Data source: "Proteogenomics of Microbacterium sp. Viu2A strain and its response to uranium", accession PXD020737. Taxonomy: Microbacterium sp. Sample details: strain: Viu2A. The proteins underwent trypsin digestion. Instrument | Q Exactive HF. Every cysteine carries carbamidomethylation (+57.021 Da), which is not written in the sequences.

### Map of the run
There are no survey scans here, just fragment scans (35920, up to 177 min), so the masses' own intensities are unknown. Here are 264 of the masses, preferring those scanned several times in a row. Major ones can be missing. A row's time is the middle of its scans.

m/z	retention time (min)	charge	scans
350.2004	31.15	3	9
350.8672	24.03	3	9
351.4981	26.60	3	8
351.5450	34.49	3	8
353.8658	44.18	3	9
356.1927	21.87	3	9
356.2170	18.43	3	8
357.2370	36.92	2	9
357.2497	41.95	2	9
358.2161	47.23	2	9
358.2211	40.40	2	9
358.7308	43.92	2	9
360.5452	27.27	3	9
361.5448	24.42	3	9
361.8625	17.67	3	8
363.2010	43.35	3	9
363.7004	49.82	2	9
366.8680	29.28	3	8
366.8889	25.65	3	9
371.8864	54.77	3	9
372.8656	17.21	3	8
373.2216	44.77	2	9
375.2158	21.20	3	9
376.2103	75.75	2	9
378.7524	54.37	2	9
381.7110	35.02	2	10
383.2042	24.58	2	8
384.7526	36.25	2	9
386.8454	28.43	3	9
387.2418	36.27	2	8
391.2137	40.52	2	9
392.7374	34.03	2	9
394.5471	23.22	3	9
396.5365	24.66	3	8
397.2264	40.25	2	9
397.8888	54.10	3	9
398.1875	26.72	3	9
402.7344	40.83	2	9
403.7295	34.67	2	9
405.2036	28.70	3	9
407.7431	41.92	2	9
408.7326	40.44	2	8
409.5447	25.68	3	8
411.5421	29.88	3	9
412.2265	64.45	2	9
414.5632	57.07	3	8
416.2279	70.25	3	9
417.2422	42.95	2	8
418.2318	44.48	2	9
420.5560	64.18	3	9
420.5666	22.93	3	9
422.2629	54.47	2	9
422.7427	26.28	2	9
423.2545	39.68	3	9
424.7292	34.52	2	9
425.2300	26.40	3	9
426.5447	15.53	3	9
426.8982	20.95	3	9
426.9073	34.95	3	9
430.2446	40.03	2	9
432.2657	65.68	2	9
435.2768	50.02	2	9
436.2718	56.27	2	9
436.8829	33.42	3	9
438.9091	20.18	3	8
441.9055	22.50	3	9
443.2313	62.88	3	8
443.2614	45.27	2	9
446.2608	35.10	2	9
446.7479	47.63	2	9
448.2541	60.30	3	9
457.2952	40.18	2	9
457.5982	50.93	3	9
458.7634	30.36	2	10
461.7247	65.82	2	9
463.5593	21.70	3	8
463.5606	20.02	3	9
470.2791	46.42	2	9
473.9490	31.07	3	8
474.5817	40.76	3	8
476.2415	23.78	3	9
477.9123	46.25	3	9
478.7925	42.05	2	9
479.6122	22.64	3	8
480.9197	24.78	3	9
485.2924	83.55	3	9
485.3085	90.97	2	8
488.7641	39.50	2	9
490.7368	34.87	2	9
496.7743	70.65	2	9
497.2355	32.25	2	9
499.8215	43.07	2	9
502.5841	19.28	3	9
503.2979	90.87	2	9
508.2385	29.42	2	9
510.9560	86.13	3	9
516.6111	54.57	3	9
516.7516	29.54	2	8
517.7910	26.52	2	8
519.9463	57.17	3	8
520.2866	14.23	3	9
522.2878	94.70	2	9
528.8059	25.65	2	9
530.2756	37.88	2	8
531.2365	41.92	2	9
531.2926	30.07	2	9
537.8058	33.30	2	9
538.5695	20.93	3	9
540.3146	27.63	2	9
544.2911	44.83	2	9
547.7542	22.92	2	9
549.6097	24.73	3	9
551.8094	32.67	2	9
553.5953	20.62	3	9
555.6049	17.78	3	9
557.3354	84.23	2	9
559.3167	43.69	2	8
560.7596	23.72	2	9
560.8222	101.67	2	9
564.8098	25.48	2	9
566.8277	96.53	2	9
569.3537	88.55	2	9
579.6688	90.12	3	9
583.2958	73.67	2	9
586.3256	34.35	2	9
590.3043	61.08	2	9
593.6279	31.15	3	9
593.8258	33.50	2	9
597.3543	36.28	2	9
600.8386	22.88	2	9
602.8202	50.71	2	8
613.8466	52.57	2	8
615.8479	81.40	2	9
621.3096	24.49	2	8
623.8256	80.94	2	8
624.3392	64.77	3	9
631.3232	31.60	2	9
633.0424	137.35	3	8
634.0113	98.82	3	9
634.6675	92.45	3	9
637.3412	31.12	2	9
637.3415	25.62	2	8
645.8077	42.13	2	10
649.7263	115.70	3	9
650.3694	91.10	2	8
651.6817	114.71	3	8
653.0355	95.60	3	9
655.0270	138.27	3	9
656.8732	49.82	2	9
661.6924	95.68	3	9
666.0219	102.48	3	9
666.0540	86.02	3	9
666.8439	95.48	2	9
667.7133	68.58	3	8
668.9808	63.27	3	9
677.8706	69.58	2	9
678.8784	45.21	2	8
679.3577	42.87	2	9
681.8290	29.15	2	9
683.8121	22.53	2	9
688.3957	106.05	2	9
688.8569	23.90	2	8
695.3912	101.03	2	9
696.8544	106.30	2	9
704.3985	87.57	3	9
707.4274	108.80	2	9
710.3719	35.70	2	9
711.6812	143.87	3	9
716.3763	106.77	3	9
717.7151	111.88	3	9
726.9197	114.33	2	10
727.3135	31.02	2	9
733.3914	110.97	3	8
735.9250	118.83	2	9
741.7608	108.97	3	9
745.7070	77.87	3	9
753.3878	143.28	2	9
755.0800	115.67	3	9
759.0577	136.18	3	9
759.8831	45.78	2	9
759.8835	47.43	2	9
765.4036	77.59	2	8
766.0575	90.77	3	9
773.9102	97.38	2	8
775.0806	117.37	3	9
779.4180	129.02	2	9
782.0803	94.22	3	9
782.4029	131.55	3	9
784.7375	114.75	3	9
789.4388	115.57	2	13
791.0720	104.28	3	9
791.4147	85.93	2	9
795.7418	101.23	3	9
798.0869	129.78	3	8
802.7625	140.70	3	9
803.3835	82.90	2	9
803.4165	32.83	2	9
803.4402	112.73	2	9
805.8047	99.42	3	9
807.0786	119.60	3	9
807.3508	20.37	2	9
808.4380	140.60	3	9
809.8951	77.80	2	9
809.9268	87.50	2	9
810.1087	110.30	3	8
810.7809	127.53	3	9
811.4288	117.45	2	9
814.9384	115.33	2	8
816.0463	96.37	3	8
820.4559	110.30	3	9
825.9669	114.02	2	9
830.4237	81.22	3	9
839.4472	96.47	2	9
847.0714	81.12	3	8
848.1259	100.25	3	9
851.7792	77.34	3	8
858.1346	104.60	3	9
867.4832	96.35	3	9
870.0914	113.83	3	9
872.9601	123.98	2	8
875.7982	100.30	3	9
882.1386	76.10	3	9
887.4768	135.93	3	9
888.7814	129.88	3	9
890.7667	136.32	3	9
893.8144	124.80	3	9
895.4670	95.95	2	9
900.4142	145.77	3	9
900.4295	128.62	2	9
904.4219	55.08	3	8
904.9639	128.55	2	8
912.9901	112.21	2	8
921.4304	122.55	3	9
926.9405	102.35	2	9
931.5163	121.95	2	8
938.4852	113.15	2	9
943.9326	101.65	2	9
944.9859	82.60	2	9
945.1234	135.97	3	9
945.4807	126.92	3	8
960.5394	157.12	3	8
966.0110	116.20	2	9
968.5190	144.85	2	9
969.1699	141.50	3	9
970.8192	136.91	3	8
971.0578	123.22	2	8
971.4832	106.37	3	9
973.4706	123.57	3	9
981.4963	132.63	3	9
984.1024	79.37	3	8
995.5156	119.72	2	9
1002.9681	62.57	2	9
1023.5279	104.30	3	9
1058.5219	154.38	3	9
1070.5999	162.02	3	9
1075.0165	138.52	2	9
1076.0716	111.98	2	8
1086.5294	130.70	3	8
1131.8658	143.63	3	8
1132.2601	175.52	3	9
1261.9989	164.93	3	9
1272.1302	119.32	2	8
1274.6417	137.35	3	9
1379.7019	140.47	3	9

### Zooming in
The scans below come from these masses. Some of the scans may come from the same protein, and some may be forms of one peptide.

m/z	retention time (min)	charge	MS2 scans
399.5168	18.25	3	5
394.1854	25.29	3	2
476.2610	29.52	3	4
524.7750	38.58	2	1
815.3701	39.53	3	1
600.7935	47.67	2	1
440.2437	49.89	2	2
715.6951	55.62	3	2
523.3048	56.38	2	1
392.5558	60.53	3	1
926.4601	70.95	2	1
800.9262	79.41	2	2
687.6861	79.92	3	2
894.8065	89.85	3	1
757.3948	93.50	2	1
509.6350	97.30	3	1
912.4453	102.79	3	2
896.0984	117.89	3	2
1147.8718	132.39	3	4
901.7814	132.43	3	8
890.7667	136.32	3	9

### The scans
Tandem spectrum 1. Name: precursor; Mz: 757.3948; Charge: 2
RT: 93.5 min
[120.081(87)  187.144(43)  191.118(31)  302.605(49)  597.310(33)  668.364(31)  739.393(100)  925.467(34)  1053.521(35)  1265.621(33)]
Candidates, best first:
1. FAQLHAAWQETLV (strong)
From: ABC transporter ATP-binding protein (PWF71_04830, A0AAJ5VCY7, Microbacterium maritypicum)
Marked peaks:
120.081: imm F
191.118: a(2)
597.310: b(5)
668.364: b(6)
739.393: b(7)
925.467: b(8)
1053.521: b(9)
1265.621: b(11)-H2O

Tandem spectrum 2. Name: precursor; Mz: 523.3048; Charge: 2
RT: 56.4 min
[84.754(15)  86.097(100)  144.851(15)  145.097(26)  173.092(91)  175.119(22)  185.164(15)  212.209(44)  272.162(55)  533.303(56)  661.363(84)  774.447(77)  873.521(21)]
Candidates, best first:
1. TAVLQALSSR (very strong)
From: HTH cro/C1-type domain-containing protein (MLI01_04150, A0A4Y4B4X3, Microbacterium maritypicum)
Marked peaks:
86.097: imm L/I
145.097: a(2)
173.092: b(2)
175.119: y(1)
272.162: b(3)
533.303: y(5)
661.363: y(6)
774.447: y(7)
873.521: y(8)

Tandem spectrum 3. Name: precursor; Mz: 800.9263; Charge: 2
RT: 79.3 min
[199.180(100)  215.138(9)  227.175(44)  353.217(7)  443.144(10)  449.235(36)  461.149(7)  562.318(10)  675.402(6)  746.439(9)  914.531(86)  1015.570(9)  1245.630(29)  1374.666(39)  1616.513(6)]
Candidates, best first:
1. IIEDDTPAALISGTGK (very strong)
From: ABC transporter ATP-binding protein (PWF71_04830, A0AAJ5VCY7, Microbacterium maritypicum)
Marked peaks:
199.180: a(2)
227.175: b(2)
353.217: internal-PAAL
449.235: y(5)
461.149: internal-EDDT
562.318: y(6)
675.402: y(7)
746.439: y(8)
914.531: y(10)
1015.570: y(11)
1245.630: y(13)
1374.666: y(14)

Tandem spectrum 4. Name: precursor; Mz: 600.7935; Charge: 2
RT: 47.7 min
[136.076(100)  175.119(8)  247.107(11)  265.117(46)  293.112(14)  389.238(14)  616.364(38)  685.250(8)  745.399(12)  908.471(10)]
Candidates, best first:
1. EYYEGAVIEK (strong)
From: Ribonucleoside-diphosphate reductase (nrdE, A0AAJ5VEI5, Microbacterium maritypicum)
Marked peaks:
136.076: imm Y
265.117: a(2)
293.112: b(2)
389.238: y(3)
616.364: y(6)
745.399: y(7)
908.471: y(8)

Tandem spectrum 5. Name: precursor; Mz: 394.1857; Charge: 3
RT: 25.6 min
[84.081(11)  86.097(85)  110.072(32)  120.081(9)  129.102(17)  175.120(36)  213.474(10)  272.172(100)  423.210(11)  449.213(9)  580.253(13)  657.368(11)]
Candidates, best first:
1. YREMVDDPR (very strong)
From: Ribonucleoside-diphosphate reductase (nrdE, A0AAJ5VEI5, Microbacterium maritypicum)
Marked peaks:
175.120: y(1)
272.172: y(2)
449.213: b(3)
580.253: b(4)

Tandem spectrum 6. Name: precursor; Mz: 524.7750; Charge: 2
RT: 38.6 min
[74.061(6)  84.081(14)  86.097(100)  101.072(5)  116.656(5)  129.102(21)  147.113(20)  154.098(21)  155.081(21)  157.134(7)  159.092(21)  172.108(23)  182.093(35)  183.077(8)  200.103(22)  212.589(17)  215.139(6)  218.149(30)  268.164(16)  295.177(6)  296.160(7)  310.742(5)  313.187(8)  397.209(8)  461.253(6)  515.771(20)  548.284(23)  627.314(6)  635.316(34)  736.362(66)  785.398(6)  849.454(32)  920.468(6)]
Candidates, best first:
1. QAITSSGWAK (very strong)
From: ParA family protein (NMQ05_07075, A0ACD4BA50, Microbacterium maritypicum)
Marked peaks:
74.061: imm T
84.081: imm K-NH3
86.097: imm L/I
101.072: a(1)
129.102: y(1)-H2O
147.113: y(1)
159.092: imm W
172.108: a(2)
182.093: b(2)-H2O
183.077: b(2)-NH3
200.103: b(2)
215.139: internal-IT
218.149: y(2)
295.177: b(3)-H2O
296.160: b(3)-NH3
313.187: b(3)
397.209: b(4)-NH3
461.253: y(4)
515.771: precursor-H2O^2
548.284: y(5)
627.314: b(7)-H2O
635.316: y(6)
736.362: y(7)
849.454: y(8)

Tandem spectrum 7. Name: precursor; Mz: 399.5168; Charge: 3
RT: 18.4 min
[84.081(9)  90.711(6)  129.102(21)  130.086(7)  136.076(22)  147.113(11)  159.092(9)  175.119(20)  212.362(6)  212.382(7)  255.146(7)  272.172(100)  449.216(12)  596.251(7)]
Against scan 5, the neutral mass is about 15.99 Da heavier. Recurring here: that scan's b(3), y(1) and y(2). Shifted by that mass: scan 5's b(4) to 596.251.
Candidates, best first:
1. YREM[Oxidation]VDDPR (very strong)
From: Ribonucleoside-diphosphate reductase (nrdE, A0AAJ5VEI5, Microbacterium maritypicum)
Marked peaks:
136.076: imm Y
175.119: y(1)
255.146: y(2)-NH3
272.172: y(2)
449.216: b(3)
596.251: b(4)

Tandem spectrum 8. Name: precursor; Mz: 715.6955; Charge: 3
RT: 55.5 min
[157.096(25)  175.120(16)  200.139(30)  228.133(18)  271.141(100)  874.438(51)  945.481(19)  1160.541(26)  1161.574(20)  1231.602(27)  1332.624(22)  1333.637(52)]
Candidates, best first:
1. GVNLGASTITANYDDVNKHR (strong)
From: Bifunctional protein GlmU (glmU, A0AAD3ZY69, Microbacterium maritypicum)
Marked peaks:
157.096: b(2)
175.120: y(1)
200.139: internal-NL-CO
228.133: internal-NL
271.141: b(3)
1160.541: y(9)
1231.602: y(10)
1332.624: y(11)

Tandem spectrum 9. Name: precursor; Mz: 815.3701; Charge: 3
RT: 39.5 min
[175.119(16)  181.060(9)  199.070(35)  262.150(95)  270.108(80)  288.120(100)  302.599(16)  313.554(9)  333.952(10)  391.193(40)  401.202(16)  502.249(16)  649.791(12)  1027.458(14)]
Candidates, best first:
1. [Acetyl]-SSAITGTQNEDRSEYTRDESR (strong)
From: ABC transporter ATP-binding protein (PWF71_04830, A0AAJ5VCY7, Microbacterium maritypicum)
Marked peaks:
175.119: y(1)
199.070: b(2)-H2O
262.150: y(2)
270.108: b(3)-H2O
288.120: b(3)
391.193: y(3)
401.202: b(4)
502.249: b(5)
1027.458: b(18)^2

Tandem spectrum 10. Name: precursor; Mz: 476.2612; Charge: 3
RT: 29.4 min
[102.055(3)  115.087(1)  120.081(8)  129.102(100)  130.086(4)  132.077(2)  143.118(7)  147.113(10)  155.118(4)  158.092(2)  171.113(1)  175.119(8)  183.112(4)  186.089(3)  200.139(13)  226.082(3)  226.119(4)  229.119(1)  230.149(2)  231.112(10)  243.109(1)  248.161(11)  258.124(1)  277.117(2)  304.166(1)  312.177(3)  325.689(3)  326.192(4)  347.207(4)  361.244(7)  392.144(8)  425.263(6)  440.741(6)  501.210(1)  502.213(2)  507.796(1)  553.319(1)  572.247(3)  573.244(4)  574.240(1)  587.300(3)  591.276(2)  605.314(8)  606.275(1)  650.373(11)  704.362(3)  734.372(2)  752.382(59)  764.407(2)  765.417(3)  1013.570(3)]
Candidates, best first: no peptide assigned

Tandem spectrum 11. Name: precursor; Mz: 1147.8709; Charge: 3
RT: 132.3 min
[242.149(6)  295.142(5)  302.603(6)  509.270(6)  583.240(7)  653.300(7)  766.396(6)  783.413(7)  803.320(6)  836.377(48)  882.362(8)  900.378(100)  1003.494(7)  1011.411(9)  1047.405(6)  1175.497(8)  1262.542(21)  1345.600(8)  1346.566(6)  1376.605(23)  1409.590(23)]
Candidates, best first: no reliable match

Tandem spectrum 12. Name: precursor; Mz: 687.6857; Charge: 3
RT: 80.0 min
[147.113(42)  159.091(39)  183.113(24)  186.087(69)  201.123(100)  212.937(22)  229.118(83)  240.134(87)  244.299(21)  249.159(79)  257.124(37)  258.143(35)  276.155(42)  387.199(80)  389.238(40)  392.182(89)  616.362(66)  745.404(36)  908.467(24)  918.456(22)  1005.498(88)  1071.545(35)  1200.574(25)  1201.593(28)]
Relative to scan 4, this peptide measures about 860.46 Da heavier. Shared peaks include scan 4's y(3), y(6), y(7) and y(8).
Candidates, best first:
1. LDYLVEKEYYEGAVIEK (very strong)
From: Ribonucleoside-diphosphate reductase (nrdE, A0AAJ5VEI5, Microbacterium maritypicum)
Marked peaks:
147.113: y(1)
201.123: a(2)
229.118: b(2)
258.143: y(2)-H2O
276.155: y(2)
389.238: y(3)
392.182: b(3)
616.362: y(6)
745.404: y(7)
908.467: y(8)
1071.545: y(9)
1200.574: y(10)

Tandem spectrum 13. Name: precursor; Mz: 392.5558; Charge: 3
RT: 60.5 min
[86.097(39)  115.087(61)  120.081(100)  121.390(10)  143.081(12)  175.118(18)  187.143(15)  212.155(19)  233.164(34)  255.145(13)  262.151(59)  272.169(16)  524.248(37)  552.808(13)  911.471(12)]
Candidates, best first:
1. AATLRDYLPR (strong)
From: Bifunctional protein GlmU (glmU, A0AAD3ZY69, Microbacterium maritypicum)
Marked peaks:
86.097: imm L/I
115.087: a(2)
143.081: b(2)
175.118: y(1)
255.145: y(2)-NH3
272.169: y(2)
552.808: y(9)^2

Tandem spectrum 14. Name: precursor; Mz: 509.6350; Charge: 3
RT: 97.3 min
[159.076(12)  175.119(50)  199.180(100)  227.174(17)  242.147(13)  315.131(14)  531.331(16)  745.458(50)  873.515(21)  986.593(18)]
Candidates, best first:
1. LIQDALQTLLKDR (very strong)
From: ABC transporter ATP-binding protein (PWF71_04830, A0AAJ5VCY7, Microbacterium maritypicum)
Marked peaks:
175.119: y(1)
199.180: a(2)
227.174: b(2)
315.131: internal-QDA
531.331: y(4)
745.458: y(6)
873.515: y(7)
986.593: y(8)

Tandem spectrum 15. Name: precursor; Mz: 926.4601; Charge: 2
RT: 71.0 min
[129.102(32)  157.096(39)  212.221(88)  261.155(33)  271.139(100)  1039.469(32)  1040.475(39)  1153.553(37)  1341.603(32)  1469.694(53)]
Relative to scan 8, this peptide measures about 293.16 Da lighter. Shared peaks include scan 8's b(2) and b(3). Moved by the same mass: that scan's y(11) to 1039.469 (y(9) here).
Candidates, best first:
1. GVNLGASTITANYDDVNK (weak)
From: Bifunctional protein GlmU (glmU, A0AAD3ZY69, Microbacterium maritypicum), if the peptide is right
Marked peaks:
129.102: a(2)
157.096: b(2)
261.155: y(2)
271.139: b(3)
1039.469: y(9)
1040.475: y(9)+i

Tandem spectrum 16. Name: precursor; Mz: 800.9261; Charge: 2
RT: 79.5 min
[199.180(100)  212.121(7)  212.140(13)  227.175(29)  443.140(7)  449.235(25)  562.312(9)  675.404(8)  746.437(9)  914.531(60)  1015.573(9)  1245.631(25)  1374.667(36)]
Same precursor as scan 3 and at about the same time. Recurring here: scan 3's y(5), y(6), y(7), y(8), y(10), y(11), y(13) and y(14).
Candidates, best first:
1. IIEDDTPAALISGTGK (very strong)
From: ABC transporter ATP-binding protein (PWF71_04830, A0AAJ5VCY7, Microbacterium maritypicum)
Marked peaks:
199.180: a(2)
227.175: b(2)
449.235: y(5)
562.312: y(6)
675.404: y(7)
746.437: y(8)
914.531: y(10)
1015.573: y(11)
1245.631: y(13)
1374.667: y(14)

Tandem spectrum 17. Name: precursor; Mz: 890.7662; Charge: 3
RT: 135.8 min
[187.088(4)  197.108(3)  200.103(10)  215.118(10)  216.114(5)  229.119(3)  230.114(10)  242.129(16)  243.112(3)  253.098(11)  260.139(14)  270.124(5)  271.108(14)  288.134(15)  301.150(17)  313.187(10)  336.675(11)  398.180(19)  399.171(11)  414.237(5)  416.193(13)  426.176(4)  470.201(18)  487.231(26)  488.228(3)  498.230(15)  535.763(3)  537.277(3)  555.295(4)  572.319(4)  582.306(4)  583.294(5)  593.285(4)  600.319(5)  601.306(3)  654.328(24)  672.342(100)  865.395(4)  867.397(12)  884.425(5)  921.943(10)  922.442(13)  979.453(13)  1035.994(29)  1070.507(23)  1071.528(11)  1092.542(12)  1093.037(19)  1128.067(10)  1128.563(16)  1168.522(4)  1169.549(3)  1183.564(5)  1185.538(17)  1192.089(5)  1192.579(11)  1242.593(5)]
Candidates, best first:
1. WTQAILDLMQAVDDSVPDPERDR (very strong)
From: Elongation factor Tu (tuf, A0ACD4B3X4, Microbacterium maritypicum)
Marked peaks:
200.103: internal-QA
215.118: y(3)-NH3^2
229.119: internal-LD
230.114: internal-TQ
260.139: a(2)
270.124: b(2)-H2O
288.134: b(2)
301.150: internal-TQA
313.187: internal-QAI
336.675: y(5)^2
398.180: b(3)-H2O
399.171: b(3)-NH3
414.237: internal-TQAI
416.193: b(3)
470.201: b(4)-NH3
487.231: b(4)
498.230: internal-DPER
535.763: y(9)^2
572.319: a(5)
582.306: b(5)-H2O
583.294: b(5)-NH3
593.285: y(10)^2
600.319: b(5)
654.328: y(5)-H2O
672.342: y(5)
865.395: y(15)^2
867.397: y(7)-NH3
884.425: y(7)
921.943: y(16)^2
922.442: y(16)^2+i
979.453: y(17)^2
1035.994: y(18)^2
1070.507: y(9)
1092.542: y(19)^2
1093.037: y(19)^2+i
1128.067: y(20)^2
1128.563: y(20)^2+i
1168.522: y(10)-NH3
1183.564: b(10)-NH3
1185.538: y(10)
1192.089: y(21)^2
1242.593: y(22)^2

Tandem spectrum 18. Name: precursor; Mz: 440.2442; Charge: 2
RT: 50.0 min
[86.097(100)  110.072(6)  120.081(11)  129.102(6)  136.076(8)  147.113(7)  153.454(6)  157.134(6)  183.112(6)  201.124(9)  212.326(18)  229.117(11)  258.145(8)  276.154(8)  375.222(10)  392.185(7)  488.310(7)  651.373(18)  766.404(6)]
Against scan 12, this peptide measures about 1181.56 Da lighter. Shared peaks include that scan's b(2), b(3), y(1) and y(2).
Candidates, best first:
1. LDYLVEK (very strong)
From: Ribonucleoside-diphosphate reductase (nrdE, A0AAJ5VEI5, Microbacterium maritypicum)
Marked peaks:
86.097: imm L/I
129.102: y(1)-H2O
136.076: imm Y
147.113: y(1)
201.124: a(2)
229.117: b(2)
258.145: y(2)-H2O
276.154: y(2)
375.222: y(3)
392.185: b(3)
488.310: y(4)
651.373: y(5)
766.404: y(6)

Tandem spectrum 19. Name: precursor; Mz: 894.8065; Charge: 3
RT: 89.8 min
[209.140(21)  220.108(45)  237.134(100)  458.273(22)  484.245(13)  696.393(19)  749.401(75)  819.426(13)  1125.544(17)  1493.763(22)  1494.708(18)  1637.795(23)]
Candidates, best first:
1. VHPGTIDVLIGSPSAINFDGPHPSVR (strong)
From: ParA family protein (NMQ05_07075, A0ACD4BA50, Microbacterium maritypicum)
Marked peaks:
209.140: a(2)
237.134: b(2)
458.273: y(4)
749.401: y(7)
819.426: b(8)
1125.544: y(10)
1493.763: y(14)
1637.795: y(16)

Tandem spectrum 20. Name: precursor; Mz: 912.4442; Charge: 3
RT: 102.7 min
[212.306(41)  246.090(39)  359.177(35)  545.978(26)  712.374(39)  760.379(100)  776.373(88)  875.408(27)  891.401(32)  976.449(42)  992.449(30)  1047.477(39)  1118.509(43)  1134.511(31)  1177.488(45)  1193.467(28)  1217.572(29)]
Candidates, best first:
1. NMITGAAQM[Oxidation]DGAILVVAATDGPM[Oxidation]AQTR (strong)
From: Elongation factor Tu (tuf, A0ACD4B3X4, Microbacterium maritypicum)
Marked peaks:
246.090: b(2)
359.177: b(3)
712.374: y(7)-CH4SO
776.373: y(7)
891.401: y(8)
992.449: y(9)
1134.511: y(11)
1177.488: b(12)

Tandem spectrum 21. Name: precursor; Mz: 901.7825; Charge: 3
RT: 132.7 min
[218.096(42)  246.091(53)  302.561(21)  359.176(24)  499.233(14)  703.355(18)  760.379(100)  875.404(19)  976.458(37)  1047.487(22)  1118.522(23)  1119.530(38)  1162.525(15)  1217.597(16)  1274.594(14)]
Candidates, best first:
1. NMITGAAQMDGAILVVAATDGPMAQTR (strong)
From: Elongation factor Tu (tuf, A0ACD4B3X4, Microbacterium maritypicum)
Marked peaks:
218.096: a(2)
246.091: b(2)
359.176: b(3)
499.233: b(5)-H2O
703.355: y(6)
760.379: y(7)
875.404: y(8)
976.458: y(9)
1047.487: y(10)
1118.522: y(11)
1217.597: y(12)
1274.594: b(13)

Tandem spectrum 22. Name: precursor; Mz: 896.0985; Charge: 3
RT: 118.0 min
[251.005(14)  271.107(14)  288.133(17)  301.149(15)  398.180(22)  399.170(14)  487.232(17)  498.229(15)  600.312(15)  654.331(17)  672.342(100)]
Compared with scan 17, this peptide measures about 16.00 Da heavier. The peaks in common include scan 17's b(2), b(4), b(5) and y(5).
Candidates, best first:
1. WTQAILDLM[Oxidation]QAVDDSVPDPERDR (weak)
From: Elongation factor Tu (tuf, A0ACD4B3X4, Microbacterium maritypicum), if the peptide is right
Marked peaks:
288.133: b(2)
301.149: internal-TQA
398.180: b(3)-H2O
399.170: b(3)-NH3
487.232: b(4)
498.229: internal-DPER
600.312: b(5)
654.331: y(5)-H2O
672.342: y(5)

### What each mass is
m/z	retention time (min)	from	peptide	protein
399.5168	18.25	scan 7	YREM[Oxidation]VDDPR	nrdE
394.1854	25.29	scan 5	YREMVDDPR	nrdE
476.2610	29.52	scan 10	not assigned	-
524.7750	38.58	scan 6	QAITSSGWAK	ParA family protein (A0ACD4BA50)
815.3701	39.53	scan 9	[Acetyl]-SSAITGTQNEDRSEYTRDESR	ABC transporter ATP-binding protein (A0AAJ5VCY7)
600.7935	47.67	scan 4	EYYEGAVIEK	nrdE
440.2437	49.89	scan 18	LDYLVEK	nrdE
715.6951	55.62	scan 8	GVNLGASTITANYDDVNKHR	glmU
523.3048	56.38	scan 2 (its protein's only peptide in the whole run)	TAVLQALSSR	HTH cro/C1-type domain-containing protein (A0A4Y4B4X3) (rests on one peptide)
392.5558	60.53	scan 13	AATLRDYLPR	glmU
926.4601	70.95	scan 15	GVNLGASTITANYDDVNK (uncertain)	glmU, if the peptide is right
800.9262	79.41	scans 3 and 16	IIEDDTPAALISGTGK	ABC transporter ATP-binding protein (A0AAJ5VCY7)
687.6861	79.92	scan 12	LDYLVEKEYYEGAVIEK	nrdE
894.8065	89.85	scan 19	VHPGTIDVLIGSPSAINFDGPHPSVR	ParA family protein (A0ACD4BA50)
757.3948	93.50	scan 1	FAQLHAAWQETLV	ABC transporter ATP-binding protein (A0AAJ5VCY7)
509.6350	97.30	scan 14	LIQDALQTLLKDR	ABC transporter ATP-binding protein (A0AAJ5VCY7)
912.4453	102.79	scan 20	NMITGAAQM[Oxidation]DGAILVVAATDGPM[Oxidation]AQTR	tuf
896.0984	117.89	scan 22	WTQAILDLM[Oxidation]QAVDDSVPDPERDR (uncertain)	tuf, if the peptide is right
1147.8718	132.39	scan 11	not assigned	-
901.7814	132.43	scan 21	NMITGAAQMDGAILVVAATDGPMAQTR	tuf
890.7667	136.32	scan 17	WTQAILDLMQAVDDSVPDPERDR	tuf

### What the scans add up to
- Scans 1, 3, 9, 14 and 16: 4 peptides of ABC transporter ATP-binding protein (PWF71_04830, A0AAJ5VCY7, Microbacterium maritypicum). These scans cover residues 2-22, 538-550 and 576-604 of its 604 residues.
- Scans 4, 5, 7, 12 and 18: 4 peptides of Ribonucleoside-diphosphate reductase (nrdE, A0AAJ5VEI5, Microbacterium maritypicum). These scans cover residues 65-81 and 333-341 of its 714 residues.
- Scans 6 and 19: 2 peptides of ParA family protein (NMQ05_07075, A0ACD4BA50, Microbacterium maritypicum). These scans cover residues 72-107 of its 270 residues.
- Scans 8 and 13: 2 peptides of Bifunctional protein GlmU (glmU, A0AAD3ZY69, Microbacterium maritypicum). These scans cover residues 184-193 and 381-400 of its 476 residues. Scan 15 may belong here too.
- Scans 17, 20 and 21: 2 peptides of Elongation factor Tu (tuf, A0ACD4B3X4, Microbacterium maritypicum). These scans cover residues 94-120 and 187-209 of its 396 residues. Scan 22 may belong here too.